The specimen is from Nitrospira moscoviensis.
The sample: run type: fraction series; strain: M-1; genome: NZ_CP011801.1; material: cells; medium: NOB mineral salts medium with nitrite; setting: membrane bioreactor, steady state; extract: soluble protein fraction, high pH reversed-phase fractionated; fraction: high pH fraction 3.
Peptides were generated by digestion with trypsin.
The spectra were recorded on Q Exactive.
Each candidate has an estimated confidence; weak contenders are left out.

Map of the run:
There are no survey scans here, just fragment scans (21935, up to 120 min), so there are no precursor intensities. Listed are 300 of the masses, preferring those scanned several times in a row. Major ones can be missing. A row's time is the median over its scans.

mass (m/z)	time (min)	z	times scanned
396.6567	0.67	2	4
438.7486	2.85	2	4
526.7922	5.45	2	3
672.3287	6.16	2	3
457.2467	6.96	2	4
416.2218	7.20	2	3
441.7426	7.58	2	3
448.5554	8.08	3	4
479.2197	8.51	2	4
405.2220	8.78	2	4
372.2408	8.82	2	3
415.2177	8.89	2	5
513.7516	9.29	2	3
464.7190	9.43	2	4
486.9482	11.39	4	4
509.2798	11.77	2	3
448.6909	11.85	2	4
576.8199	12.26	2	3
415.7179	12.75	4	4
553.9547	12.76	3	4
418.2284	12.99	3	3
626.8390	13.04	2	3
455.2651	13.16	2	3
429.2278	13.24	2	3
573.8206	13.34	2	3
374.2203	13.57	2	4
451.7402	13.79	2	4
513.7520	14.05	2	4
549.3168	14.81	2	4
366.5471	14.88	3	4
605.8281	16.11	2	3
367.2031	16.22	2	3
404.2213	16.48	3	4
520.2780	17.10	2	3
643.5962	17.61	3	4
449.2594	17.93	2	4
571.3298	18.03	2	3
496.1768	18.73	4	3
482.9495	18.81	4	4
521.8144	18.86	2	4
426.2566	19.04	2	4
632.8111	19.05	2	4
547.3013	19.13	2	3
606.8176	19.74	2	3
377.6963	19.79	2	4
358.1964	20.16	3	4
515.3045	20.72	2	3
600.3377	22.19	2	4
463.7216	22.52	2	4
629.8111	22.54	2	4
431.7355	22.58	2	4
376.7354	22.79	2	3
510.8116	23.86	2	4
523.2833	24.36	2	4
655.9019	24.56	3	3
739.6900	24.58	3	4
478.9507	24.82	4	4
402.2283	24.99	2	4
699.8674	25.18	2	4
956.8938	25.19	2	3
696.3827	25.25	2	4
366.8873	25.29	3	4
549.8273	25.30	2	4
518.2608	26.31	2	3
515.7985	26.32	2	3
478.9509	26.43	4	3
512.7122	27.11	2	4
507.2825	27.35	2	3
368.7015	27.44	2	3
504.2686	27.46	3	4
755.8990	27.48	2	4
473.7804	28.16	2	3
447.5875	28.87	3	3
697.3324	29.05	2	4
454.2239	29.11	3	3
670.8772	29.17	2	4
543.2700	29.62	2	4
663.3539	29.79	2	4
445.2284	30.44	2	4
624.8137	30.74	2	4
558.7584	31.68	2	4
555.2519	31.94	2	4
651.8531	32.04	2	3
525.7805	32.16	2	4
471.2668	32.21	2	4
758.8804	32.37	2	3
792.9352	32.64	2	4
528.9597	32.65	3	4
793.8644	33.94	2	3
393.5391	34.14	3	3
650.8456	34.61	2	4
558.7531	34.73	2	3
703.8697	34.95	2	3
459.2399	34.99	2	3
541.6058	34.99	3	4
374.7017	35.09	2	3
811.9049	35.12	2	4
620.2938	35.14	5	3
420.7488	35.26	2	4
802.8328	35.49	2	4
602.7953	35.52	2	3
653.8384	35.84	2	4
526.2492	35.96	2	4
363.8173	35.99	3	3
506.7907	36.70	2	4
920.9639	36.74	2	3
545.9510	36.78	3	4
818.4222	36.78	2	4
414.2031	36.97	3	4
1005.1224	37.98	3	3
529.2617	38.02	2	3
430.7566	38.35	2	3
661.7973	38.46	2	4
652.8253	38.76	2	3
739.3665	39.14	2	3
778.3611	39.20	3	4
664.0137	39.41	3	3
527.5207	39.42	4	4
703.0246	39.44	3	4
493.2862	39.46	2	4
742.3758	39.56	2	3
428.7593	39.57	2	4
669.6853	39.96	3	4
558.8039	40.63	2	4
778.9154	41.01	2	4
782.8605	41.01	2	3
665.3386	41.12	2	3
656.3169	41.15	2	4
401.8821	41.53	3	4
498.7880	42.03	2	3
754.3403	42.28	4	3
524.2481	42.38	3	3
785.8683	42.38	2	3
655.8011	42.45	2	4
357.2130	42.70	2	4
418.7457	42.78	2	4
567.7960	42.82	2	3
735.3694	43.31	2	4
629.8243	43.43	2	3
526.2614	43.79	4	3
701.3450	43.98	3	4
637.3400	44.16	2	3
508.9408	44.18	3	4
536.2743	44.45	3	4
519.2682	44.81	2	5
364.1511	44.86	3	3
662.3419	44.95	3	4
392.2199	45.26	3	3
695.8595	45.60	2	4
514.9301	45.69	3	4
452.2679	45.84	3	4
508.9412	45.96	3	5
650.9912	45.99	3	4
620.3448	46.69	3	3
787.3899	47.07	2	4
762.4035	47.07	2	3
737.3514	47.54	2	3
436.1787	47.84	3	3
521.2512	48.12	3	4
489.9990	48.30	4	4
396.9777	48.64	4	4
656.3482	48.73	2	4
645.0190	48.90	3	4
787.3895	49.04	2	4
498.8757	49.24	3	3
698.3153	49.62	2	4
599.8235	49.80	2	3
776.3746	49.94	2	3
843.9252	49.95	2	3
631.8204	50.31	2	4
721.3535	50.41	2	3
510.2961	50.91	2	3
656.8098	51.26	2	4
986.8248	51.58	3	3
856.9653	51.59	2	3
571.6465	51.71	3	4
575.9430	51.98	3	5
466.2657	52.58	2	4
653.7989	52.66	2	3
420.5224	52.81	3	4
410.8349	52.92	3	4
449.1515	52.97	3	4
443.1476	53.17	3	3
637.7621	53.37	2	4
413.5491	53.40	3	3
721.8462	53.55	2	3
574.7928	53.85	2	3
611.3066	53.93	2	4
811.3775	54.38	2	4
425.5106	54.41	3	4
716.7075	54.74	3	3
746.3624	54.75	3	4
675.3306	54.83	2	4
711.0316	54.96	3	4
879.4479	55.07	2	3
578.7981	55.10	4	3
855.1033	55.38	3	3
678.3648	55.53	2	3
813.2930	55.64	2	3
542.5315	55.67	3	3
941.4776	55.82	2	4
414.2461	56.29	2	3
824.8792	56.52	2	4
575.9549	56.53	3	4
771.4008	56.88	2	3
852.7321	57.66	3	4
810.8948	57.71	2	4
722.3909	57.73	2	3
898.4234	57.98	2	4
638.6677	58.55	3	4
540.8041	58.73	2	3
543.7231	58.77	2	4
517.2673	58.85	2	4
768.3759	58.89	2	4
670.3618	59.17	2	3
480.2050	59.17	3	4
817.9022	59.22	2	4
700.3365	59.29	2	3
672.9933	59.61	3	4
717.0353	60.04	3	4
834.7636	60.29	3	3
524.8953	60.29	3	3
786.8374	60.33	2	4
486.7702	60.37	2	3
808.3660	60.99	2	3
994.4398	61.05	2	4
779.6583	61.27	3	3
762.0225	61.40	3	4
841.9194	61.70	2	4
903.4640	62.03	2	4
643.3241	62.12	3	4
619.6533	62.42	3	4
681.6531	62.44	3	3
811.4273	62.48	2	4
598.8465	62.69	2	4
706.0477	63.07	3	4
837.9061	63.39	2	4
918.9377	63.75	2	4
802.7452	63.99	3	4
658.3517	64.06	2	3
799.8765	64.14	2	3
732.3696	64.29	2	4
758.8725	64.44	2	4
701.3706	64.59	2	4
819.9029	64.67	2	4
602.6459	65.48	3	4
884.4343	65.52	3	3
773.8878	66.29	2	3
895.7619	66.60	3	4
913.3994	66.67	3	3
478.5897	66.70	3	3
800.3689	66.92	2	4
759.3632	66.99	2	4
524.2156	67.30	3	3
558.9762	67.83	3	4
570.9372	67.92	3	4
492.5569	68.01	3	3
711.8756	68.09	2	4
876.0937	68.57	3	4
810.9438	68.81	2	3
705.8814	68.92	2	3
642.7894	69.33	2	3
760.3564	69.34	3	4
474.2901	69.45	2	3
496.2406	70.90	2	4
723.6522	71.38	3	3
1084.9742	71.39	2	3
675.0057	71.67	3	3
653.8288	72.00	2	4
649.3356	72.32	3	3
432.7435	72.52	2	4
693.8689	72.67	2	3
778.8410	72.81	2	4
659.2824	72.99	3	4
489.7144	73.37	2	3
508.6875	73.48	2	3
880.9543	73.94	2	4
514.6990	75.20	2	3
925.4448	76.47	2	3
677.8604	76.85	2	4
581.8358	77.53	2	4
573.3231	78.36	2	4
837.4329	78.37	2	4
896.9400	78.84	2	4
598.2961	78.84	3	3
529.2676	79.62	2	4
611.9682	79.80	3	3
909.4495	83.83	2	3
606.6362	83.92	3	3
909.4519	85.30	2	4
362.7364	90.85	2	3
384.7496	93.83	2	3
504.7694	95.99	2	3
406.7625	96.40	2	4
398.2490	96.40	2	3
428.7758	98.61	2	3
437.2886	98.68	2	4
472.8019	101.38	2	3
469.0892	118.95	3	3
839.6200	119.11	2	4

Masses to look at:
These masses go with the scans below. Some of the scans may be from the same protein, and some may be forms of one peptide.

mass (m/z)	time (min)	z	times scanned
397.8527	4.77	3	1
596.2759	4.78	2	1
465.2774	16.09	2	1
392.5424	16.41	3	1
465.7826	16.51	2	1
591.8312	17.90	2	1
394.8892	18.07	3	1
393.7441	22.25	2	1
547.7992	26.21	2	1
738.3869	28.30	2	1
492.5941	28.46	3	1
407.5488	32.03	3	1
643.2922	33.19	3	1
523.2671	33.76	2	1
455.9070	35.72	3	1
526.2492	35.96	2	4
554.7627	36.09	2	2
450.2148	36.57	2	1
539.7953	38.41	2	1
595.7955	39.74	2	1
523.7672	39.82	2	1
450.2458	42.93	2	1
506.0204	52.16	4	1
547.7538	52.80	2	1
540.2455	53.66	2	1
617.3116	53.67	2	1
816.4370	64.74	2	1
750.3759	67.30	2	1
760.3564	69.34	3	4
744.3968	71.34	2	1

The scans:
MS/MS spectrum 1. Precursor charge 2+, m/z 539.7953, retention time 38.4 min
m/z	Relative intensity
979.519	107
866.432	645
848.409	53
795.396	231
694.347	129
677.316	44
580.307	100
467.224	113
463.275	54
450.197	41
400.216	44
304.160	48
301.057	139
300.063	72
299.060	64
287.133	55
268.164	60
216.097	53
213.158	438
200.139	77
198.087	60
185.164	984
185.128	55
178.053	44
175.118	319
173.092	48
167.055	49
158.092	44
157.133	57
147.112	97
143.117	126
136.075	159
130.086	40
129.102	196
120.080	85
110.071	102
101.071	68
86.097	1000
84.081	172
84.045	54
Peptide matches:
* VLATNLYER (prob. 99%)
Interpreted peaks:
- 84.05: immonium E-H2O
- 86.10: immonium L/I
- 136.08: immonium Y
- 157.13: int(LA-CO)
- 158.09: y1-NH3
- 173.09: int(AT)
- 175.12: y1
- 185.13: int(LA)
- 185.16: a2
- 198.09: int(TN-H2O)
- 213.16: b2
- 216.10: int(TN)
- 287.13: y2-NH3
- 304.16: y2
- 400.22: int(LATN)
- 450.20: y3-NH3
- 467.22: y3
- 580.31: y4
- 677.32: y5-NH3
- 694.35: y5
- 795.40: y6
- 866.43: y7
- 979.52: y8

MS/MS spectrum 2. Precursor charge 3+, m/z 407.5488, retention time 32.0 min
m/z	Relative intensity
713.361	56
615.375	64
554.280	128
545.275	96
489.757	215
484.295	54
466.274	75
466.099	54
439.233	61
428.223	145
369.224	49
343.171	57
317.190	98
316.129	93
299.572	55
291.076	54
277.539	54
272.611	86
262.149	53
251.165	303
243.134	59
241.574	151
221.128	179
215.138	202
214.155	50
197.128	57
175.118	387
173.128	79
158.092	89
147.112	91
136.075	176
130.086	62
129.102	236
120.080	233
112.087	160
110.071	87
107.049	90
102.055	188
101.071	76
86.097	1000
Peptide matches:
* LETFNDGLRR (prob. 99%)
Interpreted peaks:
- 86.10: immonium L/I
- 102.06: immonium E
- 112.09: immonium R-NH3
- 120.08: immonium F
- 158.09: y1-NH3
- 175.12: y1
- 215.14: a2
- 243.13: b2
- 251.17: y4^2
- 439.23: y7^2
- 484.30: y4-NH3
- 489.76: y8^2
- 545.28: y9-H2O^2
- 554.28: y9^2
- 713.36: y6-NH3

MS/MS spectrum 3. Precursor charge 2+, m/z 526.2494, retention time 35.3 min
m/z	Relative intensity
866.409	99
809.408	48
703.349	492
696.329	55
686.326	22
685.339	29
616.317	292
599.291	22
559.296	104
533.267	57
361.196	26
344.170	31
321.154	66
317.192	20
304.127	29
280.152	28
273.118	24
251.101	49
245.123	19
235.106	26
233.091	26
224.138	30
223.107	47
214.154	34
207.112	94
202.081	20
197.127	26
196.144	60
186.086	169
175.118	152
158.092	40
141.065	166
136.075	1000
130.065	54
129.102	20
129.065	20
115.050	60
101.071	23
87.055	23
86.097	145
Peptide matches:
* GGAYSGPTWR (prob. 99%)
Interpreted peaks:
- 87.06: a2
- 101.07: int(GA-CO)
- 115.05: b2
- 129.07: int(GA)
- 136.08: immonium Y
- 158.09: a3
- 175.12: y1
- 186.09: b3
- 207.11: int(AY-CO)
- 223.11: int(YS-CO)
- 233.09: int(YS-H2O)
- 235.11: int(AY)
- 251.10: int(YS)
- 344.17: y2-NH3
- 361.20: y2
- 559.30: y4
- 599.29: y5-NH3
- 616.32: y5
- 685.34: y6-H2O
- 686.33: y6-NH3
- 703.35: y6
- 866.41: y7

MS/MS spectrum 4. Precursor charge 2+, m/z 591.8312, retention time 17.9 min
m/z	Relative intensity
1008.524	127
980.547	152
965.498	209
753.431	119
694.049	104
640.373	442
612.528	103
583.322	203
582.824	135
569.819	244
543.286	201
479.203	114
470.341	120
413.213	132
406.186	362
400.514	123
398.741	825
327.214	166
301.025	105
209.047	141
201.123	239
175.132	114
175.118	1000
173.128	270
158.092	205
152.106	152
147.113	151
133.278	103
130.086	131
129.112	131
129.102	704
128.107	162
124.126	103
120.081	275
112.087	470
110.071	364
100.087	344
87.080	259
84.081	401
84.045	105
Peptide matches:
* VTADRPLPSAR (prob. 99%)
Interpreted peaks:
- 112.09: immonium R-NH3
- 129.11: immonium R
- 158.09: y1-NH3
- 173.13: a2
- 175.12: y1
- 201.12: b2
- 398.74: y7^2
- 413.21: y4-NH3
- 543.29: b5
- 582.82: prec-H2O^2
- 583.32: prec-NH3^2
- 640.37: y6
- 753.43: b7

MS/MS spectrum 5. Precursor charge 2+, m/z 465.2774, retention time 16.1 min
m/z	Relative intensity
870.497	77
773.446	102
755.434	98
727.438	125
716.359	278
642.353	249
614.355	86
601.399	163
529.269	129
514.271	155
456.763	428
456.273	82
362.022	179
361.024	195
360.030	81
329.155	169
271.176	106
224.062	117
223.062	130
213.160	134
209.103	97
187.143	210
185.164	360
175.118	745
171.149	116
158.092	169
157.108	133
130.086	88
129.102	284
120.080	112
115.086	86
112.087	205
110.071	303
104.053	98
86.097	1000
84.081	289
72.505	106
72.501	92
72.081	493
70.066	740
Peptide matches:
* RGDTVLLR (prob. 99%)
Interpreted peaks:
- 72.08: immonium V
- 86.10: immonium L/I
- 112.09: immonium R-NH3
- 157.11: y1-H2O
- 158.09: y1-NH3
- 175.12: y1
- 185.16: int(VL-CO)
- 213.16: int(VL)
- 271.18: y2-NH3
- 329.16: b3
- 456.27: prec-H2O^2
- 456.76: prec-NH3^2
- 529.27: b5
- 601.40: y5
- 614.36: a6
- 642.35: b6
- 727.44: a7
- 755.43: b7
- 773.45: y7

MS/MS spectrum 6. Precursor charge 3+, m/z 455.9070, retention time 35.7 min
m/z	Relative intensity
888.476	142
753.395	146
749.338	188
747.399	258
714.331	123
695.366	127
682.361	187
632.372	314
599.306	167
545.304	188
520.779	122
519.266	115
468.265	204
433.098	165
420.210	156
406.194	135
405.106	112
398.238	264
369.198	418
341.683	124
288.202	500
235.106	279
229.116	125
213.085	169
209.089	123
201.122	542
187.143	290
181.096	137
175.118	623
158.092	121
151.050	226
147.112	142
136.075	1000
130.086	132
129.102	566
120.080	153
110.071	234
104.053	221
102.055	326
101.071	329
Peptide matches:
* VEPSSLAHAEGLR (prob. 99%)
Interpreted peaks:
- 102.06: immonium E
- 110.07: immonium H
- 158.09: y1-NH3
- 175.12: y1
- 201.12: a2
- 229.12: b2
- 288.20: y2
- 341.68: y6^2
- 520.78: y10^2
- 545.30: y5
- 682.36: y6
- 753.40: y7

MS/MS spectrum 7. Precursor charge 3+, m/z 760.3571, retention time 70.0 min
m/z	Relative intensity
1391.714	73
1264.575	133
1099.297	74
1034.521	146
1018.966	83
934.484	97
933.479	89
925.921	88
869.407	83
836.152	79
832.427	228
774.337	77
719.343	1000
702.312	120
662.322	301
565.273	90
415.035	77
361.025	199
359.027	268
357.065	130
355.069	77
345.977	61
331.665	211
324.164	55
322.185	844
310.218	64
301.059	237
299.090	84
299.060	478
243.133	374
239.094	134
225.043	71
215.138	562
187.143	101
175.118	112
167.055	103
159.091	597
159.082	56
Peptide matches:
* LEWNDQTKN[+0.9840]DTTIGPQDFR (prob. 90%)
Interpreted peaks:
- 159.09: immonium W
- 175.12: y1
- 215.14: a2
- 243.13: b2
- 322.19: y2
- 331.67: y5^2
- 565.27: y4
- 662.32: y5
- 702.31: y6-NH3
- 719.34: y6
- 832.43: y7
- 925.92: y16^2
- 933.48: y8
- 934.48: y8+i
- 1018.97: y17^2
- 1034.52: y9
- 1264.58: y11

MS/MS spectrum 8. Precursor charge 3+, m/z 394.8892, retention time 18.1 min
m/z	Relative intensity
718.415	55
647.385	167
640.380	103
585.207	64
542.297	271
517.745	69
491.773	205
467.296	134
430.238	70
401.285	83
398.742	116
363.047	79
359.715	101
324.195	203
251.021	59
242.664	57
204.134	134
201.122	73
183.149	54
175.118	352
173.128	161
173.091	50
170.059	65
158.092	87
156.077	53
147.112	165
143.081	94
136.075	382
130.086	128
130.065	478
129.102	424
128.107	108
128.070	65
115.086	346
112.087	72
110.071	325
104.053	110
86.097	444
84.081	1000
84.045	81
The same neutral mass as scan 4, at another charge and at about the same time. The peaks in common include scan 4's b2, y1, y6 and y7^2.
Peptide matches:
* VTADRPLPSAR (prob. 99%)
Interpreted peaks:
- 86.10: immonium L/I
- 112.09: immonium R-NH3
- 158.09: y1-NH3
- 173.13: a2
- 175.12: y1
- 201.12: b2
- 398.74: y7^2
- 430.24: y4
- 491.77: y9^2
- 542.30: y10^2
- 640.38: y6

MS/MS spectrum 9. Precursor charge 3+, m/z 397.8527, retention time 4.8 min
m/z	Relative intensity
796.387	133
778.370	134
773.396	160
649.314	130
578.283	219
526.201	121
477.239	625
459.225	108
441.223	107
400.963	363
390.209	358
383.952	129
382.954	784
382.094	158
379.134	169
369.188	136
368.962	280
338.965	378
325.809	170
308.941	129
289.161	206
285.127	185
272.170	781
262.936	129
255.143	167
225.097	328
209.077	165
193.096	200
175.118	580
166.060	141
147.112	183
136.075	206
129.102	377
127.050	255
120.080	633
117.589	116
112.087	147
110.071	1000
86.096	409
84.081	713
Peptide matches:
* GNSHFATSTNR (prob. 99%)
Interpreted peaks:
- 110.07: immonium H
- 112.09: immonium R-NH3
- 120.08: immonium F
- 175.12: y1
- 289.16: y2
- 379.13: b4-NH3
- 390.21: y3
- 459.23: y4-H2O
- 477.24: y4
- 526.20: b5-NH3
- 578.28: y5
- 649.31: y6
- 778.37: y7-H2O
- 796.39: y7

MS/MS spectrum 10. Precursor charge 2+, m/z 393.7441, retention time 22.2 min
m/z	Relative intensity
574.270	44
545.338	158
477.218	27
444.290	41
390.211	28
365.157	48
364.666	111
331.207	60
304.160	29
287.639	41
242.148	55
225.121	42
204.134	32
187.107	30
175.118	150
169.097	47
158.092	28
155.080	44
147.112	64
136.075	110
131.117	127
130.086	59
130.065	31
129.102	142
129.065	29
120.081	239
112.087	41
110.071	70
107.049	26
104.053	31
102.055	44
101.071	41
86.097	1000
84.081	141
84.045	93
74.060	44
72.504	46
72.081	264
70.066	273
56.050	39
Peptide matches:
* LQTIGVR (prob. 95%)
Interpreted peaks:
- 72.08: immonium V
- 74.06: immonium T
- 84.05: immonium Q-NH3
- 86.10: immonium L/I
- 101.07: immonium Q
- 112.09: immonium R-NH3
- 158.09: y1-NH3
- 175.12: y1
- 225.12: b2-NH3
- 242.15: b2
- 331.21: y3
- 444.29: y4
- 545.34: y5

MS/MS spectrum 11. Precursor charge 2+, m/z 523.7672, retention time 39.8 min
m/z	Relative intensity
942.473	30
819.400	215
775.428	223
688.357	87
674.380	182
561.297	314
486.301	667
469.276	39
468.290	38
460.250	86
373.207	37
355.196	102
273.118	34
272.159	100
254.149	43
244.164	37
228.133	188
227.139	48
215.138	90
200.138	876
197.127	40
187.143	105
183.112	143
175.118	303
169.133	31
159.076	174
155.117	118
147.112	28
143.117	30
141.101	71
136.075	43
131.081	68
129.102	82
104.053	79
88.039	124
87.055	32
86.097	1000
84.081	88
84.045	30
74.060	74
Peptide matches:
* NIMSDPTLR (prob. 98%)
Interpreted peaks:
- 74.06: immonium T
- 86.10: immonium L/I
- 87.06: a1
- 88.04: immonium D
- 104.05: immonium M
- 175.12: y1
- 187.14: int(TL-CO)
- 197.13: int(TL-H2O)
- 200.14: a2
- 215.14: int(TL)
- 228.13: b2
- 468.29: y4-H2O
- 469.28: y4-NH3
- 486.30: y4
- 688.36: y6
- 819.40: y7

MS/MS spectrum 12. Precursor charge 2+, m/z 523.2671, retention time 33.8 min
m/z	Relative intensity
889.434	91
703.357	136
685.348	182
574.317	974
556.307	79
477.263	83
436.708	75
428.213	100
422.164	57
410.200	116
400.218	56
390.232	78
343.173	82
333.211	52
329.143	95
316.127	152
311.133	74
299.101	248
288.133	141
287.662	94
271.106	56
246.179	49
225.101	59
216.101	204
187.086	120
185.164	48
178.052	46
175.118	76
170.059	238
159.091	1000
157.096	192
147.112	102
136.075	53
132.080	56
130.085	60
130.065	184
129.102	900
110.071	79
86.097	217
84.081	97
Peptide matches:
* GVWEPSGSVK (prob. 99%)
Interpreted peaks:
- 84.08: immonium K-NH3
- 129.10: a2
- 130.09: y1-NH3
- 147.11: y1
- 157.10: b2
- 159.09: immonium W
- 246.18: y2
- 287.66: y6^2
- 288.13: int(WE-CO)
- 316.13: int(WE)
- 329.14: int(PSGS)
- 333.21: y3
- 343.17: b3
- 390.23: y4
- 428.21: int(PSGSV)
- 436.71: y8-NH3^2
- 477.26: y5
- 556.31: y6-H2O
- 574.32: y6
- 685.35: y7-H2O
- 703.36: y7
- 889.43: y8

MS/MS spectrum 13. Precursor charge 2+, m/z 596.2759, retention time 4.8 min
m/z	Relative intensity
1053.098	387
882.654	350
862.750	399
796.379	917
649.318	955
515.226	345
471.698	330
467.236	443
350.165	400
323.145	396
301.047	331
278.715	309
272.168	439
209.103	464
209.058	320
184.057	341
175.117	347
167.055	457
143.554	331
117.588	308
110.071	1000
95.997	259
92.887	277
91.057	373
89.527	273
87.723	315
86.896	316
The same neutral mass as scan 9, in a different charge state and at about the same time. The peaks in common include scan 9's y1, y6 and y7.
Peptide matches:
* GNSHFATSTNR (prob. 90%)
Interpreted peaks:
- 110.07: immonium H
- 175.12: y1
- 467.24: y8^2
- 649.32: y6
- 796.38: y7

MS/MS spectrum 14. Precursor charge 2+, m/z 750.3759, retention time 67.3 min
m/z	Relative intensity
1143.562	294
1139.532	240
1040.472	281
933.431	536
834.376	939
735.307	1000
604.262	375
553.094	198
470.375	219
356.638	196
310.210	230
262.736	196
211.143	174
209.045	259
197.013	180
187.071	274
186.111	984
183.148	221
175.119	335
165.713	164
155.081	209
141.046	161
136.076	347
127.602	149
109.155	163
Peptide matches:
* EGLGPLVVMGGEGER (prob. 99%)
Interpreted peaks:
- 155.08: int(GP)
- 175.12: y1
- 183.15: int(PL-CO)
- 187.07: b2
- 211.14: int(PL)
- 310.21: int(PLV)
- 604.26: y6
- 735.31: y7
- 834.38: y8

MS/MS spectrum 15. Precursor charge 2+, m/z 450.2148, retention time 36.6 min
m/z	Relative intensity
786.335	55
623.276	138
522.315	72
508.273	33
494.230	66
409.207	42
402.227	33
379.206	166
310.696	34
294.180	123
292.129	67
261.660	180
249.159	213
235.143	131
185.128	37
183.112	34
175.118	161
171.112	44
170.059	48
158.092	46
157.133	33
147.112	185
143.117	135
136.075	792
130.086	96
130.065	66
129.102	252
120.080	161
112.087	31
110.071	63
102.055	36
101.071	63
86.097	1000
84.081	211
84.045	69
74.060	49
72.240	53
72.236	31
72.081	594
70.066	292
Peptide matches:
* LYEDFGR (prob. 99%)
Interpreted peaks:
- 84.05: immonium E-H2O
- 86.10: immonium L/I
- 102.06: immonium E
- 112.09: immonium R-NH3
- 120.08: immonium F
- 136.08: immonium Y
- 158.09: y1-NH3
- 175.12: y1
- 249.16: a2
- 379.21: y3
- 494.23: y4
- 623.28: y5
- 786.34: y6

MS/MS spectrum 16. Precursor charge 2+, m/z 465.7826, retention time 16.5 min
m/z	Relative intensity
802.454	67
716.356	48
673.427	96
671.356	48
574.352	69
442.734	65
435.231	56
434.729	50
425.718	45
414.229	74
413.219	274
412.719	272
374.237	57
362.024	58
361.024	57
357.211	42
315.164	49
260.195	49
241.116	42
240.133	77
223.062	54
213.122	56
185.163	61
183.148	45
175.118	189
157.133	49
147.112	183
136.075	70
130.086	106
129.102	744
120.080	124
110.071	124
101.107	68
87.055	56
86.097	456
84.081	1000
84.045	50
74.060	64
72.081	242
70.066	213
Peptide matches:
* KEVSLNIK (prob. 99%)
Interpreted peaks:
- 72.08: immonium V
- 84.05: immonium E-H2O
- 84.08: immonium K-NH3
- 86.10: immonium L/I
- 87.06: immonium N
- 101.11: a1
- 129.10: y1-H2O
- 130.09: y1-NH3
- 147.11: y1
- 240.13: b2-H2O
- 241.12: b2-NH3
- 260.20: y2
- 315.16: int(SLN)
- 357.21: b3
- 374.24: y3
- 414.23: int(VSLN)
- 574.35: y5
- 802.45: y7

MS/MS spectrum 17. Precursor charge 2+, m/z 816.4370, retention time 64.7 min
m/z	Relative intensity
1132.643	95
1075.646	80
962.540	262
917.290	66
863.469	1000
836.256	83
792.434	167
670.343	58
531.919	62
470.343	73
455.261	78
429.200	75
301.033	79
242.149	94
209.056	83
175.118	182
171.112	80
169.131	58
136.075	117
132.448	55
Peptide matches: unidentified

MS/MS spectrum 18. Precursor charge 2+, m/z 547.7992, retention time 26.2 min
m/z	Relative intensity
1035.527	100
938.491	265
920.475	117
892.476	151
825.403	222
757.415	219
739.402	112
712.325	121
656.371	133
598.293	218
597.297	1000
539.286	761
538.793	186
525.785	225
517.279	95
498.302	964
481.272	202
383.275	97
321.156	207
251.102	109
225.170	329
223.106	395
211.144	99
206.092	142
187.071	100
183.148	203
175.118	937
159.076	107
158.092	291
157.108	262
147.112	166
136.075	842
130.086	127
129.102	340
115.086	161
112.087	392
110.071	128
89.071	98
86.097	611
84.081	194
Peptide matches:
* RLIDTGTYR (prob. 99%)
Interpreted peaks:
- 86.10: immonium L/I
- 112.09: immonium R-NH3
- 136.08: immonium Y
- 157.11: y1-H2O
- 158.09: y1-NH3
- 159.08: int(TG)
- 175.12: y1
- 321.16: y2-NH3
- 383.28: b3
- 481.27: b4-NH3
- 498.30: b4
- 538.79: prec-H2O^2
- 539.29: prec-NH3^2
- 597.30: y5
- 656.37: b6
- 712.33: y6
- 739.40: b7-H2O
- 757.42: b7
- 825.40: y7
- 920.48: b8
- 938.49: y8

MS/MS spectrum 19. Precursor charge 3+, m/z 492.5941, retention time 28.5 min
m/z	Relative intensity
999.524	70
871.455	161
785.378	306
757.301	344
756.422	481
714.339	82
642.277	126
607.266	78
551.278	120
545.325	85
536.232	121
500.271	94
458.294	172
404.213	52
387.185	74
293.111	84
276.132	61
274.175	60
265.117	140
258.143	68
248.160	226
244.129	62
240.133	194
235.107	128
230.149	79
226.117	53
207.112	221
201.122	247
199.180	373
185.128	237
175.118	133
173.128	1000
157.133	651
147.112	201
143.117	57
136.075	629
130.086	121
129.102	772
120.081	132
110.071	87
Peptide matches:
* LAYEKDPNSPITK (prob. 99%)
Interpreted peaks:
- 129.10: y1-H2O
- 130.09: y1-NH3
- 136.08: immonium Y
- 147.11: y1
- 157.13: a2
- 185.13: b2
- 230.15: y2-H2O
- 248.16: y2
- 458.29: y4
- 500.27: y9^2
- 536.23: int(YEKD)
- 545.33: y5
- 756.42: y7
- 871.46: y8

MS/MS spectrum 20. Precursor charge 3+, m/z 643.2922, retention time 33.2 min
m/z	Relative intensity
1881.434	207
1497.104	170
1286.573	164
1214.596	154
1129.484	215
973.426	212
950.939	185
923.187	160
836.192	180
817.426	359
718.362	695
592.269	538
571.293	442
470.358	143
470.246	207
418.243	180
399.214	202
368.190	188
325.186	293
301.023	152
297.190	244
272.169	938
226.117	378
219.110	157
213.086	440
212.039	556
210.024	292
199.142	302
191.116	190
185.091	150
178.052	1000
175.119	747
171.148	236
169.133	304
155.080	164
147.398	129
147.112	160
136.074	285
Peptide matches:
* GGPDGGDGGNGGNVVFTASHR (prob. 90%)
Interpreted peaks:
- 175.12: y1
- 470.25: y4
- 571.29: y5
- 718.36: y6
- 817.43: y7

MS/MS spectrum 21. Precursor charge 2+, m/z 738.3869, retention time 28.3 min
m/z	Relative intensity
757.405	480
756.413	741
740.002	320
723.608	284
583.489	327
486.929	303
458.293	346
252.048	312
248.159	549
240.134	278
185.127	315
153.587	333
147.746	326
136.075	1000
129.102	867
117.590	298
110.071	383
Same neutral mass as scan 19, at another charge and at about the same time. The peaks in common include that scan's b2, y2, y4 and y7.
Peptide matches:
* LAYEKDPNSPITK (prob. 90%)
Interpreted peaks:
- 129.10: y1-H2O
- 136.08: immonium Y
- 185.13: b2
- 248.16: y2
- 458.29: y4
- 756.41: y7

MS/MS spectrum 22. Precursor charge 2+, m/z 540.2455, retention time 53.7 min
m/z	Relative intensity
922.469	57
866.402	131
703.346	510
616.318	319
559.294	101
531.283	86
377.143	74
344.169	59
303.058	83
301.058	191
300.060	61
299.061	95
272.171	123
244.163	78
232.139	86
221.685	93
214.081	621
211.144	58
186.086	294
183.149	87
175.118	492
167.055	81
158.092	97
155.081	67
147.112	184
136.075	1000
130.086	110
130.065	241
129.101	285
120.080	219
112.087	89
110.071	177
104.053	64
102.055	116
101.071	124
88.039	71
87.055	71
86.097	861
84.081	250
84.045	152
Compared with scan 3, this peptide measures about 27.99 Da heavier. The peaks in common include scan 3's y1, y4, y5, y6 and y7. Moved by the same mass: that scan's b3 to 214.08.
Peptide matches:
* [+27.9949]-GGAYSGPTWR (prob. 85%)
Interpreted peaks:
- 112.09: immonium R-NH3
- 136.08: immonium Y
- 155.08: int(GP)
- 158.09: y1-NH3
- 175.12: y1
- 186.09: a3
- 214.08: b3
- 344.17: y2-NH3
- 377.14: b4
- 559.29: y4
- 616.32: y5
- 703.35: y6
- 866.40: y7

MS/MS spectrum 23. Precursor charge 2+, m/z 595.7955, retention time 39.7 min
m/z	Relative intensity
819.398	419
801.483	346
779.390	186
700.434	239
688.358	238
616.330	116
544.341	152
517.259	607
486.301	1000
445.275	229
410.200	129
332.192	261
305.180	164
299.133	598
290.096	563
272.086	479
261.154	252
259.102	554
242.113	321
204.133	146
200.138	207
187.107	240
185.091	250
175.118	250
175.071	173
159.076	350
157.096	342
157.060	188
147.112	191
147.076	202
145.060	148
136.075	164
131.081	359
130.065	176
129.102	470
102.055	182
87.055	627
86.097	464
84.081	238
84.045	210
Compared with scan 11, the neutral mass is about 144.06 Da heavier. Recurring here: scan 11's y1, y4, y6 and y7.
Peptide matches:
* SGNIMSDPTLR (prob. 99%)
Interpreted peaks:
- 86.10: immonium L/I
- 87.06: immonium N
- 145.06: b2
- 175.12: y1
- 259.10: b3
- 410.20: y7^2
- 486.30: y4
- 688.36: y6
- 819.40: y7

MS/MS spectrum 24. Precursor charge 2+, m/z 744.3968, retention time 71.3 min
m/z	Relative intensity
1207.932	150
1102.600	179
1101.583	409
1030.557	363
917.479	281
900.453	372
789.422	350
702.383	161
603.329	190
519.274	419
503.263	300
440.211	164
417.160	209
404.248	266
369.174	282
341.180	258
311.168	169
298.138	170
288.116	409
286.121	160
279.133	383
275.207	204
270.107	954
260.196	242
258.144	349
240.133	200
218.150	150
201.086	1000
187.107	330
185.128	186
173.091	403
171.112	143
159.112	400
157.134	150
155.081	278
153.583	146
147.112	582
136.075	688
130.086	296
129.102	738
Peptide matches:
* AESVALQSVDDIIK (prob. 99%)
Interpreted peaks:
- 129.10: y1-H2O
- 130.09: y1-NH3
- 147.11: y1
- 157.13: int(AL-CO)
- 159.11: int(SV-CO)
- 171.11: int(VA)
- 173.09: a2
- 185.13: int(AL)
- 187.11: int(SV)
- 201.09: b2
- 240.13: int(SVA-H2O)
- 258.14: int(SVA)
- 260.20: y2
- 270.11: b3-H2O
- 288.12: b3
- 369.17: b4-H2O
- 417.16: int(SVDD)
- 440.21: b5-H2O
- 603.33: y5
- 789.42: y7
- 900.45: y8-NH3
- 917.48: y8
- 1030.56: y9

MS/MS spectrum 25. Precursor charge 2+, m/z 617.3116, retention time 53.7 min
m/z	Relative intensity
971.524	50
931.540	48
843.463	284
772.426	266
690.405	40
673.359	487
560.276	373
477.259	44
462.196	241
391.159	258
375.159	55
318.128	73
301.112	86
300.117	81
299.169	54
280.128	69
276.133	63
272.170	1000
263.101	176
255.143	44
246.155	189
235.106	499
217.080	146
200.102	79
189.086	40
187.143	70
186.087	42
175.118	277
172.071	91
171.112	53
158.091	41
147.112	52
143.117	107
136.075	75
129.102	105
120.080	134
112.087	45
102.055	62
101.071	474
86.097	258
Peptide matches:
* DFQAVIGQEAR (prob. 99%)
Interpreted peaks:
- 86.10: immonium L/I
- 101.07: immonium Q
- 102.06: immonium E
- 112.09: immonium R-NH3
- 120.08: immonium F
- 143.12: int(AV-CO)
- 158.09: y1-NH3
- 171.11: int(AV)
- 175.12: y1
- 186.09: int(GQ)
- 200.10: int(QA)
- 235.11: a2
- 246.16: y2
- 263.10: b2
- 276.13: int(FQ)
- 299.17: int(QAV)
- 391.16: b3
- 462.20: b4
- 477.26: y9-H2O^2
- 560.28: y5
- 673.36: y6
- 772.43: y7
- 843.46: y8
- 971.52: y9

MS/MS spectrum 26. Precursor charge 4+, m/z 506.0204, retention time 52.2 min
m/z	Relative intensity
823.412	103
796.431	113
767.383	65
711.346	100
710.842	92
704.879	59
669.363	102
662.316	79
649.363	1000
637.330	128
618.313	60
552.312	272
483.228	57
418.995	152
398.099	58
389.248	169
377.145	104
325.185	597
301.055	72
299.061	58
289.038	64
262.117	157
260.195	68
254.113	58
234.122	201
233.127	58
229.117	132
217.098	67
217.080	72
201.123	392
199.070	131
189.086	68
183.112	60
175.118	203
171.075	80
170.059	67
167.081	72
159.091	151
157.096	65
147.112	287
Peptide matches:
* VEPSSLAHAEGLREGDLIK (prob. 90%)
Interpreted peaks:
- 147.11: y1
- 201.12: a2
- 229.12: b2
- 260.20: y2
- 669.36: y12^2
- 704.88: y13^2
- 767.38: b15^2
- 796.43: y15-NH3^2

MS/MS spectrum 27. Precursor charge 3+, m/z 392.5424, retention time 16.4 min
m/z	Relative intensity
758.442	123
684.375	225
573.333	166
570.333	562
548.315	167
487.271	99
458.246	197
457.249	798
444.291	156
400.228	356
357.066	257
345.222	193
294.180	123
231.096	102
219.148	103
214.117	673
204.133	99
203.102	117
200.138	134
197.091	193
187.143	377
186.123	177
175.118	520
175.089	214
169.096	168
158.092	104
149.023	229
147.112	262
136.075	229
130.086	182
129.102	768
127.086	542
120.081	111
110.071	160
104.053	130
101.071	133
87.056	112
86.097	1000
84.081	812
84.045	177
Peptide matches:
* AMTNGKEVGLR (prob. 99%)
Interpreted peaks:
- 84.05: immonium E-H2O
- 84.08: immonium K-NH3
- 86.10: immonium L/I
- 87.06: immonium N
- 104.05: immonium M
- 158.09: y1-NH3
- 175.09: a2
- 175.12: y1
- 345.22: y3
- 444.29: y4
- 487.27: y9^2
- 573.33: y5
- 758.44: y7
Probably mixed in: VNIGPGAR (2+), giving b2 214.12, y4 400.23, y5 457.25, y6 570.33, y7 684.38

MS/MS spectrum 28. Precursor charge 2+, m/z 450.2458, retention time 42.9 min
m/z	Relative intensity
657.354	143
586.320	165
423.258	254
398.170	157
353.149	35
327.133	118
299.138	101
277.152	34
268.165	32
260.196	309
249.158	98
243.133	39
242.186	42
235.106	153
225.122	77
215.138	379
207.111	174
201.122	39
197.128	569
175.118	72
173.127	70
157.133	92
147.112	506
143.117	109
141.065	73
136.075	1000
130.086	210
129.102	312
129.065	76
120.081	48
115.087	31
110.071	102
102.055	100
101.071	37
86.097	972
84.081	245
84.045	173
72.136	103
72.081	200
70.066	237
Peptide matches:
* ELAYYLK (prob. 99%)
Interpreted peaks:
- 84.05: immonium E-H2O
- 84.08: immonium K-NH3
- 86.10: immonium L/I
- 102.06: a1
- 129.10: y1-H2O
- 130.09: y1-NH3
- 136.08: immonium Y
- 147.11: y1
- 207.11: int(AY-CO)
- 215.14: a2
- 225.12: b2-H2O
- 235.11: int(AY)
- 242.19: y2-H2O
- 243.13: b2
- 249.16: int(YL-CO)
- 260.20: y2
- 277.15: int(YL)
- 299.14: int(YY-CO)
- 327.13: int(YY)
- 398.17: int(AYY)
- 423.26: y3
- 586.32: y4
- 657.35: y5

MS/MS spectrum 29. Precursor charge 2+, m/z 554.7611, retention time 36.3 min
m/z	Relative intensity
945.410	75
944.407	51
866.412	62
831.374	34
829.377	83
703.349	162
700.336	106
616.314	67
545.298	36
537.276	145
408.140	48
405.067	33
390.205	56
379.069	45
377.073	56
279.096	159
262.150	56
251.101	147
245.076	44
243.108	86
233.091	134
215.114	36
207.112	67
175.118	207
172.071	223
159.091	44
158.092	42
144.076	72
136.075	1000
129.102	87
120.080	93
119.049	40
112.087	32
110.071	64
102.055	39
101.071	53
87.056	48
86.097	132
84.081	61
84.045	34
Compared with scan 3, the neutral mass is about 57.02 Da heavier. Recurring here: scan 3's y1, y5, y6 and y7. Moved by the same mass: that scan's b2 to 172.07, b3 to 243.11.
Peptide matches:
* [+57.0215]-GGAYSGPTWR (prob. 70%)
Interpreted peaks:
- 87.06: a1
- 112.09: immonium R-NH3
- 136.08: immonium Y
- 144.08: a2
- 158.09: y1-NH3
- 159.09: immonium W
- 172.07: b2
- 175.12: y1
- 215.11: a3
- 233.09: int(YS-H2O)
- 243.11: b3
- 251.10: int(YS)
- 616.31: y5
- 703.35: y6
- 866.41: y7

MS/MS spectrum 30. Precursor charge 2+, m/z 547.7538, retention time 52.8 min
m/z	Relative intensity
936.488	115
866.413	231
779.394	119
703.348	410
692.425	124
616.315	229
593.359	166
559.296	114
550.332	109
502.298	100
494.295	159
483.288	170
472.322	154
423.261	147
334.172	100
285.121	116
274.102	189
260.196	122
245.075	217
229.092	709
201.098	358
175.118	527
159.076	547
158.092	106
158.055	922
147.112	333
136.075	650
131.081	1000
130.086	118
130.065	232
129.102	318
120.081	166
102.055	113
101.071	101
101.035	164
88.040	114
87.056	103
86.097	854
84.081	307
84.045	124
Against scan 3, this peptide measures about 43.01 Da heavier. Shared peaks include scan 3's y1, y4, y5, y6 and y7. Shifted by that mass: that scan's b2 to 158.06, b3 to 229.09.
Peptide matches:
* [+43.0058]-GGAYSGPTWR (prob. 85%)
Interpreted peaks:
- 101.04: b1
- 136.08: immonium Y
- 158.06: b2
- 158.09: y1-NH3
- 175.12: y1
- 201.10: a3
- 229.09: b3
- 559.30: y4
- 616.32: y5
- 703.35: y6
- 866.41: y7

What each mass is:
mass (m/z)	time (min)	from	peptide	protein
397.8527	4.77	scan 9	GNSHFATSTNR	obg
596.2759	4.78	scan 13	GNSHFATSTNR	obg
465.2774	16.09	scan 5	RGDTVLLR	Putative periplasmic serine endoprotease DegP-like (A0A0K2GC01)
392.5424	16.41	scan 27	AMTNGKEVGLR	Putative Nitrite oxidoreductase, membrane subunit (A0A0K2GGE5)
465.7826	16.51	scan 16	KEVSLNIK	rpsM
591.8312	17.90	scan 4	VTADRPLPSAR	Putative periplasmic serine endoprotease DegP-like (A0A0K2GC01)
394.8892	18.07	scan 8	VTADRPLPSAR	Putative periplasmic serine endoprotease DegP-like (A0A0K2GC01)
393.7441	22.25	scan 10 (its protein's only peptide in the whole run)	LQTIGVR	cebB (rests on one peptide)
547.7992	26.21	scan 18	RLIDTGTYR	rpsM
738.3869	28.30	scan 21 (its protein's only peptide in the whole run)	LAYEKDPNSPITK	Putative Radical SAM superfamily protein, Coenzyme PQQ synthesis protein E (A0A0K2G7K8) (rests on one peptide)
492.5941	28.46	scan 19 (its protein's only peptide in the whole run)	LAYEKDPNSPITK	Putative Radical SAM superfamily protein, Coenzyme PQQ synthesis protein E (A0A0K2G7K8) (rests on one peptide)
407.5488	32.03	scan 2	LETFNDGLRR	rsbT
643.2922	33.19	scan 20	GGPDGGDGGNGGNVVFTASHR	obg
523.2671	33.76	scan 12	GVWEPSGSVK	Putative Nitrite oxidoreductase, membrane subunit (A0A0K2GGE5)
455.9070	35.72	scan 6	VEPSSLAHAEGLR	Putative periplasmic serine endoprotease DegP-like (A0A0K2GC01)
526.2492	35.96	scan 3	GGAYSGPTWR	Putative Nitrite oxidoreductase, membrane subunit (A0A0K2GGE5)
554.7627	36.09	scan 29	[+57.0215]-GGAYSGPTWR (uncertain)	Putative Nitrite oxidoreductase, membrane subunit (A0A0K2GGE5), if the peptide is right
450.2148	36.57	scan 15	LYEDFGR	Putative ABC-type transport system, ATPase component (A0A0K2GHL6)
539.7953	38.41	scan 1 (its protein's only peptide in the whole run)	VLATNLYER	SnoaL-like domain-containing protein (A0A0K2G8Q8) (rests on one peptide)
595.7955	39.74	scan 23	SGNIMSDPTLR	Putative Nitrite oxidoreductase, membrane subunit (A0A0K2GGE5)
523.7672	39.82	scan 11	NIMSDPTLR	Putative Nitrite oxidoreductase, membrane subunit (A0A0K2GGE5)
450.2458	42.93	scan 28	ELAYYLK	trpB
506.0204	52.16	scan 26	VEPSSLAHAEGLREGDLIK	Putative periplasmic serine endoprotease DegP-like (A0A0K2GC01)
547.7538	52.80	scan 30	[+43.0058]-GGAYSGPTWR	Putative Nitrite oxidoreductase, membrane subunit (A0A0K2GGE5)
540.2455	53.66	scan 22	[+27.9949]-GGAYSGPTWR	Putative Nitrite oxidoreductase, membrane subunit (A0A0K2GGE5)
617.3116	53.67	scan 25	DFQAVIGQEAR	trpB
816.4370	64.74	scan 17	unknown	-
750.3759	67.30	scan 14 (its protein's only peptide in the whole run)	EGLGPLVVMGGEGER	Putative Lipopolysaccharide heptosyltransferase II (A0A0K2GG45) (rests on one peptide)
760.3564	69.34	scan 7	LEWNDQTKN[+0.9840]DTTIGPQDFR	Putative Nitrite oxidoreductase, membrane subunit (A0A0K2GGE5)
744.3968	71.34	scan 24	AESVALQSVDDIIK	rsbT

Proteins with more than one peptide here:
- Scans 2 and 24: 2 peptides of Serine/threonine-protein kinase RsbT (rsbT, A0A0K2GEQ4). These scans cover residues 6-19 and 63-72 of its 134 residues.
- Scans 3, 7, 11, 12, 22, 23, 27 and 30: 6 peptides of Putative Nitrite oxidoreductase, membrane subunit (NITMOv2_3624, A0A0K2GGE5). These scans cover residues 91-120, 209-219 and 246-265 of its 316 residues. Scan 29 may belong here too.
- Scans 4, 5, 6, 8 and 26: 4 peptides of Putative periplasmic serine endoprotease DegP-like (NITMOv2_2058, A0A0K2GC01). These scans cover residues 141-151, 400-418 and 440-447 of its 463 residues.
- Scans 9, 13 and 20: 2 peptides of GTPase Obg (obg, A0A0K2GA07). These scans cover residues 31-51 and 125-135 of its 341 residues.
- Scans 16 and 18: 2 peptides of Small ribosomal subunit protein uS13 (rpsM, A0A0K2G9N0). These scans cover residues 72-88 of its 130 residues.
- Scans 25 and 28: 2 peptides of Tryptophan synthase beta chain (trpB, A0A0K2GDL4). These scans cover residues 28-34 and 188-198 of its 379 residues.